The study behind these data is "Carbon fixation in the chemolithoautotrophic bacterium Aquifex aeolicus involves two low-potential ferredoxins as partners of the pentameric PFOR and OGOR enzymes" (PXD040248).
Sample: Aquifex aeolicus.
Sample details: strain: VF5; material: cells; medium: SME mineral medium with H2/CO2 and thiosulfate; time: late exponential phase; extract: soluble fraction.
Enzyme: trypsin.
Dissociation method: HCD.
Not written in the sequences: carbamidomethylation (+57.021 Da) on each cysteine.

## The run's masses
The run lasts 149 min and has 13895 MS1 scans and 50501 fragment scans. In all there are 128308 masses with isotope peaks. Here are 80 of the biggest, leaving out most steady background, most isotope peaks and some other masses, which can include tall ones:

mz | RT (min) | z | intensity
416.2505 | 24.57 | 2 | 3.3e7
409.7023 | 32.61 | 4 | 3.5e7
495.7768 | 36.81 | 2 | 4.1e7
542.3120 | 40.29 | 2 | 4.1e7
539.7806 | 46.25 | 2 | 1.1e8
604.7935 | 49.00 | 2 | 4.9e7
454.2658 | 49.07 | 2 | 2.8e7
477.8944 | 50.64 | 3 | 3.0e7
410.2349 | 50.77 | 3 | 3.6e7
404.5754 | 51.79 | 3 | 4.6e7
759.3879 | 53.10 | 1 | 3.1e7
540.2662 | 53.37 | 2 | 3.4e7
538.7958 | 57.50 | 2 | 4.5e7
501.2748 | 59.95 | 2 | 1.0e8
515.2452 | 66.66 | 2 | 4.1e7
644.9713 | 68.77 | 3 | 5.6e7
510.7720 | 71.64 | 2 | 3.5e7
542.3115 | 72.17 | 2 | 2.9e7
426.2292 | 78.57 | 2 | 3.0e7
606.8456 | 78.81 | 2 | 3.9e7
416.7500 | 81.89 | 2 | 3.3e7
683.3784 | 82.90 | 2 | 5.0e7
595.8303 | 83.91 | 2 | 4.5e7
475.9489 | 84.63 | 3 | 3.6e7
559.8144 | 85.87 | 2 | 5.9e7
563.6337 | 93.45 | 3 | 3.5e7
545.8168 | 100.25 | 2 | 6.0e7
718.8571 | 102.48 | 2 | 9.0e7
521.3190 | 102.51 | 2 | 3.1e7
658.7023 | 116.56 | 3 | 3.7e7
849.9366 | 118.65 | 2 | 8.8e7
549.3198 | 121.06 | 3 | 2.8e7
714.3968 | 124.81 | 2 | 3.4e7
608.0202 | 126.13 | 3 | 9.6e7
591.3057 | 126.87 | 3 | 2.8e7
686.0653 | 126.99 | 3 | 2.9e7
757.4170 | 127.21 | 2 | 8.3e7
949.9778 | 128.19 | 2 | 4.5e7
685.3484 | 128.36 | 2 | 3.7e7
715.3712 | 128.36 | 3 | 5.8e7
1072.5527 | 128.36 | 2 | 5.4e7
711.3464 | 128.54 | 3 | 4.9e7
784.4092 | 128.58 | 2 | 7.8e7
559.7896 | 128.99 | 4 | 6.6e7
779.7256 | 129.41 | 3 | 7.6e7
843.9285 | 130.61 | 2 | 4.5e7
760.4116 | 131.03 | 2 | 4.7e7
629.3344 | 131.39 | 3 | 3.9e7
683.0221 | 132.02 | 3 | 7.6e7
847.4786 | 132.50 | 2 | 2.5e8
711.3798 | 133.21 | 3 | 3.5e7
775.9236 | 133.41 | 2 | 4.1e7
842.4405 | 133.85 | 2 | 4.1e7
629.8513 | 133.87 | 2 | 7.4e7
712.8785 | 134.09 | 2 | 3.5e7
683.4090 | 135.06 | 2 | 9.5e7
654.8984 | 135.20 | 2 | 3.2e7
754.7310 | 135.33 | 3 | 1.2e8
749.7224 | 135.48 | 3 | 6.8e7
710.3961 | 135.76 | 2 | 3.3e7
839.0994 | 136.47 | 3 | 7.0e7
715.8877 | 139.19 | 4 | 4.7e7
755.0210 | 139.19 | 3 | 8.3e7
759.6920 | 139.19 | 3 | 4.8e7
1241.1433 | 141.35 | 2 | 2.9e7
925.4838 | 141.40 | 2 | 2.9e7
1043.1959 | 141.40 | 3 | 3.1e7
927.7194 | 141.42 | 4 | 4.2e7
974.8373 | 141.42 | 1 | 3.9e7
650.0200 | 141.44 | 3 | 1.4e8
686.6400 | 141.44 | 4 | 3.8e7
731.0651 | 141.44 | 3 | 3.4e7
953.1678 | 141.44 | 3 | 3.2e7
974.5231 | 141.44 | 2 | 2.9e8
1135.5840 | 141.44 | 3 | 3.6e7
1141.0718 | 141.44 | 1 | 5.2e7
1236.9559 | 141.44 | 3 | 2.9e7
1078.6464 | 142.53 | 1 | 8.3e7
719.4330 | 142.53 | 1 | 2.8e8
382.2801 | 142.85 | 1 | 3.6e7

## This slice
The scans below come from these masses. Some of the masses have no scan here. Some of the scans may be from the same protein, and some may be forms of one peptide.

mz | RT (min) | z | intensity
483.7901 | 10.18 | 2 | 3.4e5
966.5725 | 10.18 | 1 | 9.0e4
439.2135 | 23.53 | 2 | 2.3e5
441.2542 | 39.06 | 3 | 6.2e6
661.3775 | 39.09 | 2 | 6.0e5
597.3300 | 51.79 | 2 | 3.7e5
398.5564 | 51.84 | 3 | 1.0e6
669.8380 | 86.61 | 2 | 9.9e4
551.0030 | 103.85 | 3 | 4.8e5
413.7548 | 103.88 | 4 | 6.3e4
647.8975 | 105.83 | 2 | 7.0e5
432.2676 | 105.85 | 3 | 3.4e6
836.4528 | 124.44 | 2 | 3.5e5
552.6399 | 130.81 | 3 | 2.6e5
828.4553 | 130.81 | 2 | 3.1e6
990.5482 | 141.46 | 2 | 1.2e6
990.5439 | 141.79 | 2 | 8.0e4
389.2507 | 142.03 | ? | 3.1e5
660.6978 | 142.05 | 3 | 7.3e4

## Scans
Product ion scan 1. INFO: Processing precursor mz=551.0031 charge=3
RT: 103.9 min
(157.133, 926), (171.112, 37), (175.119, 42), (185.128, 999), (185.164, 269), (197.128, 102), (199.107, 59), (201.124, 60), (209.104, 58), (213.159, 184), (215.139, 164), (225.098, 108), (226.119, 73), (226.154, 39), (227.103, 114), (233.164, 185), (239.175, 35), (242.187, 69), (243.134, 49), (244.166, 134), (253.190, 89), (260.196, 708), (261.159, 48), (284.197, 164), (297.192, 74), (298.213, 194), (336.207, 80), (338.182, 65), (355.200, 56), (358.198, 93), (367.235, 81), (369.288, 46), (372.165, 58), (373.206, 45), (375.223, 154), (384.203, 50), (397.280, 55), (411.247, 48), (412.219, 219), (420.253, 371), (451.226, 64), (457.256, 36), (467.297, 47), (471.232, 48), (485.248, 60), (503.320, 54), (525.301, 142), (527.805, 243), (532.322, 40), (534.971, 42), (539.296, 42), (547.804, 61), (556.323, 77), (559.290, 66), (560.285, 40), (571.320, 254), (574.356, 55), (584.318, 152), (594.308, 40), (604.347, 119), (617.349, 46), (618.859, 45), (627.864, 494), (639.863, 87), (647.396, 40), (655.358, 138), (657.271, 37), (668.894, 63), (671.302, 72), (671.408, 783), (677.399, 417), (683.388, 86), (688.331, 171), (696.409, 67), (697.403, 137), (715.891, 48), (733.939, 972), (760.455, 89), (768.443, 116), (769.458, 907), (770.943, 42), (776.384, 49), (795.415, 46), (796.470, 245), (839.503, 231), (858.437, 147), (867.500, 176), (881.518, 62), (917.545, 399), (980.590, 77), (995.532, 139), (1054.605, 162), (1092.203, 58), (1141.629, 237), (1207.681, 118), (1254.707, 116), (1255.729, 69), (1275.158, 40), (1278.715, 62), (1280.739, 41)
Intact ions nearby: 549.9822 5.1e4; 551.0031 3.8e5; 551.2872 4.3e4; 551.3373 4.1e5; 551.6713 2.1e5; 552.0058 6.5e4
Possible sequences:
1. IALVLSHFVPAKDIK, 99%
From: 3-isopropylmalate dehydratase large subunit (leuC, O67078)
Peak assignments: 260.196 (y2), 375.223 (y3), 503.320 (y4), 574.356 (y5), 671.408 (y6), 336.207 (y6(2+)), 917.545 (y8), 1054.605 (y9), 527.805 (y9(2+)), 1141.629 (y10), 571.320 (y10(2+)), 1254.707 (y11), 627.864 (y11(2+)), 677.399 (y12(2+)), 733.939 (y13(2+)), 769.458 (y14(2+)), 185.128 (b2), 298.213 (b3), 397.280 (b4), 881.518 (b8), 980.590 (b9), 696.409 (b13(2+)), 242.187 (y2-H2O), 358.198 (y3-NH3), 618.859 (y11-H2O(2+)), 760.455 (y14-H2O(2+)), 157.133 (a2), 369.288 (a4), 185.164 (int LV-CO), 197.128 (int VP), 201.124 (int LS), 213.159 (int LV), 225.098 (int SH), 284.197 (int ALV), 297.192 (int PAK), 338.182 (int LSH), 372.165 (int SHF), 384.203 (int HFV), 412.219 (int PAKD), 471.232 (int SHFV), 485.248 (int LSHF), 525.301 (int PAKDI)

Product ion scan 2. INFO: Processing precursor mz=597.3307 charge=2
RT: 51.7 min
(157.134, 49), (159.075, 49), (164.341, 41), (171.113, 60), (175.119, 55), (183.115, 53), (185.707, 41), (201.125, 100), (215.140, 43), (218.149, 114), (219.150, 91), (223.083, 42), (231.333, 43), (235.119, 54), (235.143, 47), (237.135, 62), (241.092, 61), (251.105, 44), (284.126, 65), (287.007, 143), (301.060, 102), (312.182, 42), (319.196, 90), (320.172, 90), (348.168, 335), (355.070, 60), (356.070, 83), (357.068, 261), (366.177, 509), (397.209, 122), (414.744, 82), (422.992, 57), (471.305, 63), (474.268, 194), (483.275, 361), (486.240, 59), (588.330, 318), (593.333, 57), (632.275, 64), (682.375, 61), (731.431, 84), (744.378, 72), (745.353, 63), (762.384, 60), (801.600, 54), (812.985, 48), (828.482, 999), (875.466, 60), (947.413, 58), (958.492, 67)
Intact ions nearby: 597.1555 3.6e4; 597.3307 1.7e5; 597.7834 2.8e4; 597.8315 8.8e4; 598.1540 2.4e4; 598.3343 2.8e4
Possible sequences:
1. EVHPGELITAK, 99%
From: 3-isopropylmalate dehydratase large subunit (leuC, O67078)
Peak assignments: 218.149 (y2), 319.196 (y3), 731.431 (y7), 828.482 (y8), 414.744 (y8(2+)), 483.275 (y9(2+)), 366.177 (b3), 762.384 (b7), 875.466 (b8), 474.268 (y9-H2O(2+)), 348.168 (b3-H2O), 744.378 (b7-H2O), 958.492 (b9-H2O), 201.125 (a2), 588.330 (p-H2O(2+)), 215.140 (int IT), 235.119 (int HP), 237.135 (int VH), 284.126 (int PGE), 397.209 (int PGEL)

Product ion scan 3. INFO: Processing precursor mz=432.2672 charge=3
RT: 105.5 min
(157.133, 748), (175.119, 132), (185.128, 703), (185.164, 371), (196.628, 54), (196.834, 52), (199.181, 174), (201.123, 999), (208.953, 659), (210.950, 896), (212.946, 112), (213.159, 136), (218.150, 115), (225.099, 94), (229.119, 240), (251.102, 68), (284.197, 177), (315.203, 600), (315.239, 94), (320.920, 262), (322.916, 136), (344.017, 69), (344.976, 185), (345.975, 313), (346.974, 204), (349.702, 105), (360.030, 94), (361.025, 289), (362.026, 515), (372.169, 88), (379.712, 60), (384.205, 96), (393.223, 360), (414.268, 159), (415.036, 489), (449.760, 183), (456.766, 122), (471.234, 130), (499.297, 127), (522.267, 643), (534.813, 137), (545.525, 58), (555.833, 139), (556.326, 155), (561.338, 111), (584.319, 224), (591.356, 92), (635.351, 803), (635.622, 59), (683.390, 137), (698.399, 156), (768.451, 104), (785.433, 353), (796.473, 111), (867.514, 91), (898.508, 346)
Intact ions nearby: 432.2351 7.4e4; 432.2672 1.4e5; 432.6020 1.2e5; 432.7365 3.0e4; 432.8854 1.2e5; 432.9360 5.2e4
Against scan 1, the neutral mass is about 356.21 Da lighter. Shared peaks include scan 1's b2. Moved by the same mass, divided by the ion's charge: scan 1's y5 to 218.150 (y2 here), y6 to 315.203 (y3 here), y8 to 561.338 (y5 here), y9 to 698.399 (y6 here), y9(2+) to 349.702 (y6(2+) here).
Possible sequences:
1. IALVLSHFVPAK, 99%
From: 3-isopropylmalate dehydratase large subunit (leuC, O67078)
Peak assignments: 218.150 (y2), 315.203 (y3), 414.268 (y4), 561.338 (y5), 698.399 (y6), 349.702 (y6(2+)), 785.433 (y7), 393.223 (y7(2+)), 898.508 (y8), 449.760 (y8(2+)), 499.297 (y9(2+)), 555.833 (y10(2+)), 591.356 (y11(2+)), 185.128 (b2), 201.123 (y2-NH3), 157.133 (a2), 284.197 (int ALV), 372.169 (int SHF), 384.205 (int HFV), 471.234 (int SHFV)

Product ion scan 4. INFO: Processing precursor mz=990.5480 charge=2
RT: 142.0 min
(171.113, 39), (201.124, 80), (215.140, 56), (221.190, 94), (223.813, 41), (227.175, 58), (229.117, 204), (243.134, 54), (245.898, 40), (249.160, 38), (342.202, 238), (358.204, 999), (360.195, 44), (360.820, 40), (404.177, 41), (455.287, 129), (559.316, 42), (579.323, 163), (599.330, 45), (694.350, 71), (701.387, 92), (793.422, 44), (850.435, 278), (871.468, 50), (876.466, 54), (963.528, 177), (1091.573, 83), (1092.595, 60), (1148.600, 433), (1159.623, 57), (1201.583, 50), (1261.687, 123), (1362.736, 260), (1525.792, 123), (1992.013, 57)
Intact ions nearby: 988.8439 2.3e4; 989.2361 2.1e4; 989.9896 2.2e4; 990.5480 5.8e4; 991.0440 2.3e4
Possible sequences:
1. DLILYTIGQIGVDGALYR, 99%
From: 3-isopropylmalate dehydratase large subunit (leuC, O67078)
Peak assignments: 579.323 (y5), 694.350 (y6), 793.422 (y7), 850.435 (y8), 963.528 (y9), 1091.573 (y10), 1148.600 (y11), 1261.687 (y12), 1362.736 (y13), 1525.792 (y14), 229.117 (b2), 342.202 (b3), 455.287 (b4), 701.387 (b6-H2O), 201.124 (a2), 171.113 (int IG), 215.140 (int TI), 227.175 (int LI)

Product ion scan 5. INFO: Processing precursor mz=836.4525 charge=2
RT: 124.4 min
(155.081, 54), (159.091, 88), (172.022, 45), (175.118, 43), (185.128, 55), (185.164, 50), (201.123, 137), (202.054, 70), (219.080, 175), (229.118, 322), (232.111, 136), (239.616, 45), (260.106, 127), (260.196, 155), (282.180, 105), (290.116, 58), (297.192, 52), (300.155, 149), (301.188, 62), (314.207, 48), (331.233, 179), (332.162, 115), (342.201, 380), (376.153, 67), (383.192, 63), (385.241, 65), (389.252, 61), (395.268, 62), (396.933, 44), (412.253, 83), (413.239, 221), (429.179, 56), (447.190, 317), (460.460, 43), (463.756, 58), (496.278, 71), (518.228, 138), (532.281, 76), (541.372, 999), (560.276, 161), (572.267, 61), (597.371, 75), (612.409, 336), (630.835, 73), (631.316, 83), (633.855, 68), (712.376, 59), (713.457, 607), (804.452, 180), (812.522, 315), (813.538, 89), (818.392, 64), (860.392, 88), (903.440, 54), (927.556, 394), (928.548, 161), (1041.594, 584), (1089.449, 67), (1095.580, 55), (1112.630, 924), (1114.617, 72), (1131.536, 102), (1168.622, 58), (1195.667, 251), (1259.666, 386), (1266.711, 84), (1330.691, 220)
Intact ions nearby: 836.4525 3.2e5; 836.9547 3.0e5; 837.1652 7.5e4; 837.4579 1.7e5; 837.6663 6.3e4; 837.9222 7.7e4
Possible sequences:
1. IDLAM[Oxidation]ANDVTAPLAIK, 99%
From: 3-isopropylmalate dehydratase large subunit (leuC, O67078)
Peak assignments: 260.196 (y2), 331.233 (y3), 541.372 (y5), 612.409 (y6), 713.457 (y7), 812.522 (y8), 927.556 (y9), 1041.594 (y10), 1112.630 (y11), 1259.666 (y12), 1330.691 (y13), 229.118 (b2), 342.201 (b3), 413.239 (b4), 560.276 (b5), 631.316 (b6), 860.392 (b8), 1131.536 (b11), 1195.667 (y12-CH4SO), 1266.711 (y13-CH4SO), 496.278 (b5-CH4SO), 201.123 (a2), 314.207 (a3), 385.241 (a4), 532.281 (a5), 804.452 (p-CH4SO(2+)), 185.128 (int LA), 219.080 (int AM[Oxidation]), 282.180 (int APL), 290.116 (int AM[Oxidation]A), 300.155 (int DLA), 332.162 (int LAM[Oxidation]), 395.268 (int PLAI), 447.190 (int DLAM[Oxidation])

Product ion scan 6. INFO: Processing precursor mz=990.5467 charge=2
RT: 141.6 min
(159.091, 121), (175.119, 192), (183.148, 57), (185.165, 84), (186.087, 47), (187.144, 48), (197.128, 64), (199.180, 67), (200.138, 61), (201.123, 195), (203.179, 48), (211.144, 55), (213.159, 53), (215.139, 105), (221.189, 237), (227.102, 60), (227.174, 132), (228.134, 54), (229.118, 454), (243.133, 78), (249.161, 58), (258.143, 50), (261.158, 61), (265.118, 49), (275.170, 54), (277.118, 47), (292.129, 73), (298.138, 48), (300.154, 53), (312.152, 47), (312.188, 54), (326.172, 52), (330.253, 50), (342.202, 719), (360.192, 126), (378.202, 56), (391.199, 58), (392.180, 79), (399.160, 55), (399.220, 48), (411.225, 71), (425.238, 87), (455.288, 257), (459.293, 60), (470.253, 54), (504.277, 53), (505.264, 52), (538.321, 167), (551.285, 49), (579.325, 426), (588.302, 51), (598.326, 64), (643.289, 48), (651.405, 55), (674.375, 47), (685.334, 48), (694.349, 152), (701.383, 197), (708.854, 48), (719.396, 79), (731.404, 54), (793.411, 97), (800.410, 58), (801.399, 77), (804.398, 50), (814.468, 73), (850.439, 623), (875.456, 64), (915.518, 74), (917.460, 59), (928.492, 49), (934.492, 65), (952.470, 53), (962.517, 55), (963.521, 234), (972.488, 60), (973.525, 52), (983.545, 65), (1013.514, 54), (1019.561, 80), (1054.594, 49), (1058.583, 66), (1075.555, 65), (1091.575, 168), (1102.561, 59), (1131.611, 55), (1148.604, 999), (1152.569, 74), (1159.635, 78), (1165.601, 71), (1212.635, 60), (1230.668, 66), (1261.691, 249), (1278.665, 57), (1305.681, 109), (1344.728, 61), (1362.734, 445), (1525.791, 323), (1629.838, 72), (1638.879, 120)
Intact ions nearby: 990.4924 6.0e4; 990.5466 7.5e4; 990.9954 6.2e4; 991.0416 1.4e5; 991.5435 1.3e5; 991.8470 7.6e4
Same precursor as scan 4 and at about the same time. Recurring here: that scan's y7, y8, y9, y10, y11, y12, y13 and y14.
Possible sequences:
1. DLILYTIGQIGVDGALYR, 99%
From: 3-isopropylmalate dehydratase large subunit (leuC, O67078)
Peak assignments: 175.119 (y1), 579.325 (y5), 694.349 (y6), 793.411 (y7), 850.439 (y8), 963.521 (y9), 1091.575 (y10), 1148.604 (y11), 1261.691 (y12), 1362.734 (y13), 1525.791 (y14), 1638.879 (y15), 229.118 (b2), 342.202 (b3), 455.288 (b4), 719.396 (b6), 1344.728 (y13-H2O), 701.383 (b6-H2O), 814.468 (b7-H2O), 201.123 (a2), 186.087 (int GQ), 187.144 (int TI-CO), 197.128 (int TI-H2O), 199.180 (int LI-CO), 215.139 (int TI), 227.174 (int LI), 265.118 (int YT), 360.192 (int LYT-H2O), 378.202 (int LYT)

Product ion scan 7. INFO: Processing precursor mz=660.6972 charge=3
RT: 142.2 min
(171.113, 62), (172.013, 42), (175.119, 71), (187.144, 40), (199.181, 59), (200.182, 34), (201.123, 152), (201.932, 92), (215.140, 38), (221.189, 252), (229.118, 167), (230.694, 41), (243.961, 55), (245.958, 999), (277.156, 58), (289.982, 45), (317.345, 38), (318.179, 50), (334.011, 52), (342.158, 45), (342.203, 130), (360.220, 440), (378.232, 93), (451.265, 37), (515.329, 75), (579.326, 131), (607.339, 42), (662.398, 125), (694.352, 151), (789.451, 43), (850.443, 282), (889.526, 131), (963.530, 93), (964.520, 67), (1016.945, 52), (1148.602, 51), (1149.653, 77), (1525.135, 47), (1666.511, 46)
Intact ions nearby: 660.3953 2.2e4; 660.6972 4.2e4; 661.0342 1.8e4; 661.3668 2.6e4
Same neutral mass as scan 6, in a different charge state. The peaks in common include that scan's b2, b3, y1, y5, y6, y8, y9 and y11.
Possible sequences:
1. DLILYTIGQIGVDGALYR, 99%
From: 3-isopropylmalate dehydratase large subunit (leuC, O67078)
Peak assignments: 175.119 (y1), 451.265 (y3), 579.326 (y5), 694.352 (y6), 850.443 (y8), 963.530 (y9), 1148.602 (y11), 229.118 (b2), 342.203 (b3), 201.123 (a2)

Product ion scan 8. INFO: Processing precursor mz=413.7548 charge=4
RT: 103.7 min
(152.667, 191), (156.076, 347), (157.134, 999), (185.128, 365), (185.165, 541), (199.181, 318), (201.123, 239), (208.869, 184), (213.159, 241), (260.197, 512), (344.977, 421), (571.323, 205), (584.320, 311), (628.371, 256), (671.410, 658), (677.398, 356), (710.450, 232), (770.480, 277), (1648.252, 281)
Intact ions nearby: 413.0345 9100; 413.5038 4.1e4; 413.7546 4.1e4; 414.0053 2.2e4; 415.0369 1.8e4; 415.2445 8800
Possible sequences:
1. IALVLSHFVPAKDIK as its M+1 isotope, 90%
From: 3-isopropylmalate dehydratase large subunit (leuC, O67078)
Peak assignments: 260.197 (y2), 671.410 (y6), 770.480 (y7), 571.323 (y10(2+)), 677.398 (y12(2+)), 185.128 (b2), 157.134 (a2), 185.165 (int LV-CO), 201.123 (int LS), 213.159 (int LV)

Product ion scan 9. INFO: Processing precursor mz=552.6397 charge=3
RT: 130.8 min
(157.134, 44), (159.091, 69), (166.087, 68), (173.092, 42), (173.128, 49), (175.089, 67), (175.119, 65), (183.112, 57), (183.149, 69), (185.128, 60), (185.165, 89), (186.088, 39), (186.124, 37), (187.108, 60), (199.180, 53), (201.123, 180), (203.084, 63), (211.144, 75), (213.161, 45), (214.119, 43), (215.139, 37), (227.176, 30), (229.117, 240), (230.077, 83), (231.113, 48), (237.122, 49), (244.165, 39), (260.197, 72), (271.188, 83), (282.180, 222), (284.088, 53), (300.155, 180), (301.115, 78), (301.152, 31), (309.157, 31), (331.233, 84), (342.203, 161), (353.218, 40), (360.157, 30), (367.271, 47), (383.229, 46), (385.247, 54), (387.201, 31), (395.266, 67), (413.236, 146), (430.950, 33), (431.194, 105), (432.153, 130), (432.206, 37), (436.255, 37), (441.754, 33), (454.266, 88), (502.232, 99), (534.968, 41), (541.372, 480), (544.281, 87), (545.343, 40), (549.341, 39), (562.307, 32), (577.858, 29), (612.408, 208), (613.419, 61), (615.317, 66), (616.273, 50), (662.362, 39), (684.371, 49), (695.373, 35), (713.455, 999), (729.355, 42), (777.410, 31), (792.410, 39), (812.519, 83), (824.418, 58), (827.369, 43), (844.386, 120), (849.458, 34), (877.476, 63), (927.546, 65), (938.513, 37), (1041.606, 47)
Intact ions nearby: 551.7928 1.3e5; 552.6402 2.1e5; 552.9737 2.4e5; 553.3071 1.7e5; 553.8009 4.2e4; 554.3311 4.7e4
Against scan 5, this peptide measures about 15.99 Da lighter. The peaks in common include scan 5's y2, y3, y5, y6, y7, y8, y9 and y10. Moved by the same mass: scan 5's b5 to 544.281, b6 to 615.317, b8 to 844.386.
Possible sequences:
1. IDLAMANDVTAPLAIK, 99%
From: 3-isopropylmalate dehydratase large subunit (leuC, O67078)
Peak assignments: 260.197 (y2), 331.233 (y3), 541.372 (y5), 271.188 (y5(2+)), 612.408 (y6), 713.455 (y7), 812.519 (y8), 927.546 (y9), 1041.606 (y10), 229.117 (b2), 342.203 (b3), 413.236 (b4), 544.281 (b5), 615.317 (b6), 729.355 (b7), 844.386 (b8), 827.369 (b8-NH3), 201.123 (a2), 385.247 (a4), 157.134 (int LA-CO), 173.092 (int TA), 175.089 (int AM-CO), 183.149 (int PL-CO), 185.128 (int LA), 186.088 (int AN), 203.084 (int AM), 211.144 (int PL), 230.077 (int ND), 282.180 (int APL), 300.155 (int DLA), 301.115 (int AND), 353.218 (int APLA), 383.229 (int TAPL), 395.266 (int PLAI), 431.194 (int DLAM), 432.153 (int MAND)

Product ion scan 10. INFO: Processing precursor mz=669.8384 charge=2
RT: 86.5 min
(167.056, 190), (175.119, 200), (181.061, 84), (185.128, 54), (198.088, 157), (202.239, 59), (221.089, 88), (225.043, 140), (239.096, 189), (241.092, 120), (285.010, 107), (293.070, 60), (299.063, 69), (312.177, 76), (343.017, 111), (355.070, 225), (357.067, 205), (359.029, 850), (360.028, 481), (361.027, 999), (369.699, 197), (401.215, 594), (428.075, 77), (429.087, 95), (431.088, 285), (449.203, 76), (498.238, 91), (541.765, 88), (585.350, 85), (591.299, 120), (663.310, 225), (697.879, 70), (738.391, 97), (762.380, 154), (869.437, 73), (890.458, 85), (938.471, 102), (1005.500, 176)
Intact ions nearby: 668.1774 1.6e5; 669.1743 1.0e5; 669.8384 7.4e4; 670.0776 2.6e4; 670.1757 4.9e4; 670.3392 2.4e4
Possible sequences:
1. YGIDKVFDPER, 99%
From: 3-isopropylmalate dehydratase large subunit (leuC, O67078)
Peak assignments: 175.119 (y1), 401.215 (y3), 663.310 (y5), 762.380 (y6), 1005.500 (y8), 221.089 (b2), 449.203 (b4), 938.471 (b8)

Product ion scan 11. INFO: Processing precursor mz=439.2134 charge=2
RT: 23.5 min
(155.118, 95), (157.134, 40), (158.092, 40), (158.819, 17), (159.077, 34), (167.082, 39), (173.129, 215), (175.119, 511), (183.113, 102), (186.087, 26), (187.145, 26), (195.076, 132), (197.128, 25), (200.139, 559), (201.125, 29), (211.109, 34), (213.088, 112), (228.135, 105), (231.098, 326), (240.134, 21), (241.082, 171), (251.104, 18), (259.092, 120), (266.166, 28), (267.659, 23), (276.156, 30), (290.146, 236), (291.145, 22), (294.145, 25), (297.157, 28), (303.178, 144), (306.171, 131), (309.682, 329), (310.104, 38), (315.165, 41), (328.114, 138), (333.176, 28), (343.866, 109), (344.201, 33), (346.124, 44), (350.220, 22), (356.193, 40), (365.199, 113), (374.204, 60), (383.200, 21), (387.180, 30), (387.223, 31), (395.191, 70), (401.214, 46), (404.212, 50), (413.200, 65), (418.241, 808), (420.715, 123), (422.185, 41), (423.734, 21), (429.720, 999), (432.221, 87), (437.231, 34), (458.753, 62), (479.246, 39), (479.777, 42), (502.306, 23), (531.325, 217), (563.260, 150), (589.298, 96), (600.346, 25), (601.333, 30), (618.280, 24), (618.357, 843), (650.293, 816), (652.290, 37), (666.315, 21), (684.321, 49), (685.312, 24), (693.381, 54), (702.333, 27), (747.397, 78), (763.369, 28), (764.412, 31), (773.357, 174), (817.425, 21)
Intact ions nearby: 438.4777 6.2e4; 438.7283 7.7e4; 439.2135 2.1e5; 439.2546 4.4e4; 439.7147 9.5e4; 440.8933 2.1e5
Possible sequences:
1. NLSMEQR, 99%
From: 3-isopropylmalate dehydratase large subunit (leuC, O67078)
Peak assignments: 175.119 (y1), 303.178 (y2), 432.221 (y3), 563.260 (y4), 650.293 (y5), 228.135 (b2), 315.165 (b3), 158.092 (y1-NH3), 211.109 (b2-NH3), 297.157 (b3-H2O), 200.139 (a2)

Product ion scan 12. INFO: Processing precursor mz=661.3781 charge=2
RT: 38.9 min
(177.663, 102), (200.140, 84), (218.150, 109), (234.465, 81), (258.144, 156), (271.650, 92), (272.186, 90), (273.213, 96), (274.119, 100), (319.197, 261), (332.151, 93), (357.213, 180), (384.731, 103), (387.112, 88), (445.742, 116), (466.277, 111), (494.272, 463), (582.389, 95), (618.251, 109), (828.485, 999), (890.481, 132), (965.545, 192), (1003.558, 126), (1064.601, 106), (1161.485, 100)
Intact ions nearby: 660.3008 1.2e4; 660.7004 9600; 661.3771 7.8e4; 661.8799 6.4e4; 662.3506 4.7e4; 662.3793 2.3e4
Against scan 2, this peptide measures about 128.09 Da heavier. Recurring here: that scan's y2, y3 and y8. Moved by the same mass: that scan's b3 to 494.272 (b4 here), b7 to 890.481 (b8 here), b8 to 1003.558 (b9 here).
Possible sequences:
1. KEVHPGELITAK, 99%
From: 3-isopropylmalate dehydratase large subunit (leuC, O67078)
Peak assignments: 218.150 (y2), 319.197 (y3), 828.485 (y8), 965.545 (y9), 1064.601 (y10), 258.144 (b2), 357.213 (b3), 494.272 (b4), 890.481 (b8), 445.742 (b8(2+)), 1003.558 (b9), 200.140 (y2-H2O), 466.277 (a4)

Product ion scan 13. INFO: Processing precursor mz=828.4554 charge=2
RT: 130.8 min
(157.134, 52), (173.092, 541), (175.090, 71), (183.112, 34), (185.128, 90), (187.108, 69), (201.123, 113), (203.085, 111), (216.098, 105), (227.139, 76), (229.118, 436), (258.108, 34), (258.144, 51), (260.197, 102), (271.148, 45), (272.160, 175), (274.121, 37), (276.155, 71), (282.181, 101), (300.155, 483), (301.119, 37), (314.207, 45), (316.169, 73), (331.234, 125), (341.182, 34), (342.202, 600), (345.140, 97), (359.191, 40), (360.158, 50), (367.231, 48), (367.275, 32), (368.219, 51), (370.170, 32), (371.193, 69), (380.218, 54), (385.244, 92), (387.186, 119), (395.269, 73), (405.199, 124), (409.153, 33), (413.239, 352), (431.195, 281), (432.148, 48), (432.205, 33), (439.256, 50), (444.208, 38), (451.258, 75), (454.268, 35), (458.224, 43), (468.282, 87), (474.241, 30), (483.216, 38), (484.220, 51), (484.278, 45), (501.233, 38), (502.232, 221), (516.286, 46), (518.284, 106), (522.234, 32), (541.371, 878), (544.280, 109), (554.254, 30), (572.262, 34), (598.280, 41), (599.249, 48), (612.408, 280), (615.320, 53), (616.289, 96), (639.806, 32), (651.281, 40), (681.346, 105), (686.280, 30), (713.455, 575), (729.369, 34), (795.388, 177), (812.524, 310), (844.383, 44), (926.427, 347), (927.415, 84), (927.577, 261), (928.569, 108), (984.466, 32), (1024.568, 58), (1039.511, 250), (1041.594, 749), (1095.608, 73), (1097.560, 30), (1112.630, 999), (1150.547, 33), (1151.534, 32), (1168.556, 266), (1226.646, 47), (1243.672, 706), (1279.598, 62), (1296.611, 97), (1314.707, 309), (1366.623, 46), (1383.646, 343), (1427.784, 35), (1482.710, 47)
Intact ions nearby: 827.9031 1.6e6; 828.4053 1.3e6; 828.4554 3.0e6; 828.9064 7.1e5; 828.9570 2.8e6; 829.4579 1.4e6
The same neutral mass as scan 9, at another charge and at about the same time. Recurring here: scan 9's b8, y2, y3, y5, y6, y7, y8 and y10.
Possible sequences:
1. IDLAMANDVTAPLAIK, 99%
From: 3-isopropylmalate dehydratase large subunit (leuC, O67078)
Peak assignments: 260.197 (y2), 331.234 (y3), 541.371 (y5), 612.408 (y6), 713.455 (y7), 812.524 (y8), 1041.594 (y10), 1112.630 (y11), 1243.672 (y12), 1314.707 (y13), 1427.784 (y14), 229.118 (b2), 342.202 (b3), 413.239 (b4), 544.280 (b5), 615.320 (b6), 844.383 (b8), 1024.568 (y10-NH3), 1095.608 (y11-NH3), 1226.646 (y12-NH3), 926.427 (b9-NH3), 201.123 (a2), 314.207 (a3), 385.244 (a4), 516.286 (a5), 157.134 (int LA-CO), 173.092 (int TA), 175.090 (int AM-CO), 185.128 (int LA), 203.085 (int AM), 272.160 (int VTA), 274.121 (int AMA), 282.181 (int APL), 300.155 (int DLA), 316.169 (int LAM), 387.186 (int DVTA), 431.195 (int DLAM)

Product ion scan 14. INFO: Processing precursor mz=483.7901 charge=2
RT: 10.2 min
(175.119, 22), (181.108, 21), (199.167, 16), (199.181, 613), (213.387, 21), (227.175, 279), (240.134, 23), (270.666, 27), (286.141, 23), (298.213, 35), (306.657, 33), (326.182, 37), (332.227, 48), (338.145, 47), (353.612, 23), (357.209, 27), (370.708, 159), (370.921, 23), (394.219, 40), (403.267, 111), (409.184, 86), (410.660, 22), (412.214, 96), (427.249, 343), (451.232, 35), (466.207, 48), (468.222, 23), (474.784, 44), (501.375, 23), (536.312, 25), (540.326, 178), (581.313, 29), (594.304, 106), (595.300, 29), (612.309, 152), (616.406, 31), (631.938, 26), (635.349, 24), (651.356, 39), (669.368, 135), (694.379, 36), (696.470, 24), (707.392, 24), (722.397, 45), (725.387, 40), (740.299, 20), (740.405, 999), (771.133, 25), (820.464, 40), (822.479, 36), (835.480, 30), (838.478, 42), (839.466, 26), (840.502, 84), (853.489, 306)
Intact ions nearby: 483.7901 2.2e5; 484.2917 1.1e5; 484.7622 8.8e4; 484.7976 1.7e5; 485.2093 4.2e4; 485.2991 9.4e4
Possible sequences:
1. ILAEHAGKK, 99%
From: 3-isopropylmalate dehydratase large subunit (leuC, O67078)
Peak assignments: 332.227 (y3), 403.267 (y4), 540.326 (y5), 270.666 (y5(2+)), 669.368 (y6), 740.405 (y7), 370.708 (y7(2+)), 853.489 (y8), 227.175 (b2), 298.213 (b3), 635.349 (b6), 820.464 (b8), 651.356 (y6-H2O), 326.182 (y6-H2O(2+)), 722.397 (y7-H2O), 835.480 (y8-H2O), 199.181 (a2), 474.784 (p-H2O(2+)), 338.145 (int AEH), 394.219 (int HAGK), 409.184 (int AEHA), 451.232 (int LAEH)

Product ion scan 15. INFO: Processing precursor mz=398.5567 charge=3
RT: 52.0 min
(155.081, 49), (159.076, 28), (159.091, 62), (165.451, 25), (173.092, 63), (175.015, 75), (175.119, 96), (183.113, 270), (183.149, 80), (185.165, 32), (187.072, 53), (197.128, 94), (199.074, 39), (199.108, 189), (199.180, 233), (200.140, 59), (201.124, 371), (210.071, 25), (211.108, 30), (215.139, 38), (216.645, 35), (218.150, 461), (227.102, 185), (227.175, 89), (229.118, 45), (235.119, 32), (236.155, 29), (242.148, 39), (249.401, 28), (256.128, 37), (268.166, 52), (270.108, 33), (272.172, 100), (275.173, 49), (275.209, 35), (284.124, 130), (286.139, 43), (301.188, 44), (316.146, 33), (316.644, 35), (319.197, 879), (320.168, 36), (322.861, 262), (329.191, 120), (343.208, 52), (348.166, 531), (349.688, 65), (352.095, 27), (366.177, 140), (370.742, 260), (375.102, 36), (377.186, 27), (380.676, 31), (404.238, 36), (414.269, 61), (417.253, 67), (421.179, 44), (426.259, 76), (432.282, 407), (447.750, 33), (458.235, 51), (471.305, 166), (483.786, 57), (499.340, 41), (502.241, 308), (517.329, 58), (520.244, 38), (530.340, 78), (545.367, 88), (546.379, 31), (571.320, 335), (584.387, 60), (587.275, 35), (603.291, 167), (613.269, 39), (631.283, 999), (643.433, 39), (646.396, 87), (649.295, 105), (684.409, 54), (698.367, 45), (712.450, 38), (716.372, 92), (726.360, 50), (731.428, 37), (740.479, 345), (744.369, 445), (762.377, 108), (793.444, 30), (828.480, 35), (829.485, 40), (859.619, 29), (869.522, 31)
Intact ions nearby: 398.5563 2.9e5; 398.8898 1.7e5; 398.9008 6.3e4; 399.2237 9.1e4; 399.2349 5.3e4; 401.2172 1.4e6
The same neutral mass as scan 2, in a different charge state and at about the same time. Recurring here: that scan's b3, b7, y2, y3, y7 and y8.
Possible sequences:
1. EVHPGELITAK, 99%
From: 3-isopropylmalate dehydratase large subunit (leuC, O67078)
Peak assignments: 218.150 (y2), 319.197 (y3), 432.282 (y4), 216.645 (y4(2+)), 545.367 (y5), 731.428 (y7), 828.480 (y8), 229.118 (b2), 366.177 (b3), 649.295 (b6), 762.377 (b7), 200.140 (y2-H2O), 301.188 (y3-H2O), 414.269 (y4-H2O), 329.191 (y6-NH3(2+)), 211.108 (b2-H2O), 348.166 (b3-H2O), 502.241 (b5-H2O), 631.283 (b6-H2O), 316.146 (b6-H2O(2+)), 744.369 (b7-H2O), 201.124 (a2), 155.081 (int PG), 159.076 (int GE-CO), 173.092 (int TA), 187.072 (int GE), 197.128 (int IT-H2O), 199.180 (int LI-CO), 215.139 (int IT), 227.175 (int LI), 235.119 (int HP), 284.124 (int PGE), 421.179 (int HPGE)

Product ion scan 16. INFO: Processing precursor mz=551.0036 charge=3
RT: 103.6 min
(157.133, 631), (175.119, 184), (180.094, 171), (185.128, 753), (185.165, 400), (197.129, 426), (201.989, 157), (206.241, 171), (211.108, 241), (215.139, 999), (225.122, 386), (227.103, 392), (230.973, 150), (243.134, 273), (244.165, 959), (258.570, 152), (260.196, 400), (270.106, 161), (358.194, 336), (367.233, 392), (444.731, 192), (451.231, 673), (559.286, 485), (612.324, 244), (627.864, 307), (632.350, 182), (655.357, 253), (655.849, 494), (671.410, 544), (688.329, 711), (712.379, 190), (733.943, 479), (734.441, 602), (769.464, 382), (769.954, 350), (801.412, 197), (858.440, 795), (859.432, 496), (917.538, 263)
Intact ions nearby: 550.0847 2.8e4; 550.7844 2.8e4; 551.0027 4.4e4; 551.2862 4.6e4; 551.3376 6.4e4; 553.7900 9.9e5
Same precursor as scan 1 and at about the same time. Shared peaks include that scan's b2, y2, y6, y8, y11(2+), y13(2+) and y14(2+).
Possible sequences:
1. IALVLSHFVPAKDIK, 90%
From: 3-isopropylmalate dehydratase large subunit (leuC, O67078)
Peak assignments: 260.196 (y2), 671.410 (y6), 917.538 (y8), 627.864 (y11(2+)), 733.943 (y13(2+)), 769.464 (y14(2+)), 185.128 (b2), 734.441 (b7), 358.194 (y3-NH3), 157.133 (a2)

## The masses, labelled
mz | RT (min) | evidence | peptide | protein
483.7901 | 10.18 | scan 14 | ILAEHAGKK | leuC
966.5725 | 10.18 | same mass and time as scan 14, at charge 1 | ILAEHAGKK | leuC
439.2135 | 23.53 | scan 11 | NLSMEQR | leuC
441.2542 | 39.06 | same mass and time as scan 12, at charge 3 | KEVHPGELITAK | leuC
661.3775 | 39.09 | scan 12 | KEVHPGELITAK | leuC
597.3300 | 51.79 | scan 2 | EVHPGELITAK | leuC
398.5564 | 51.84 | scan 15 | EVHPGELITAK | leuC
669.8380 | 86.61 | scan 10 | YGIDKVFDPER | leuC
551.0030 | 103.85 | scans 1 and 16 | IALVLSHFVPAKDIK | leuC
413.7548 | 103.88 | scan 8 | IALVLSHFVPAKDIK as its M+1 isotope | leuC
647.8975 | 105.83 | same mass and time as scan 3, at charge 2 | IALVLSHFVPAK | leuC
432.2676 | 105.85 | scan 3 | IALVLSHFVPAK | leuC
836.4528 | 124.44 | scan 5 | IDLAM[Oxidation]ANDVTAPLAIK | leuC
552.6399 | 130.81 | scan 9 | IDLAMANDVTAPLAIK | leuC
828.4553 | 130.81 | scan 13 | IDLAMANDVTAPLAIK | leuC
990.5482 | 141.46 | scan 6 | DLILYTIGQIGVDGALYR | leuC
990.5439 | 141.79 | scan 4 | DLILYTIGQIGVDGALYR | leuC
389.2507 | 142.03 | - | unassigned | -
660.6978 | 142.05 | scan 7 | DLILYTIGQIGVDGALYR | leuC

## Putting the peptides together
- Scans 1, 2, 3, 4, 5, 6, 7, 8, 9, 10, 11, 12, 13, 14, 15 and 16: 9 peptides of 3-isopropylmalate dehydratase large subunit (leuC, O67078). These scans cover residues 9-44, 49-74, 176-193 and 204-210 of its 432 residues.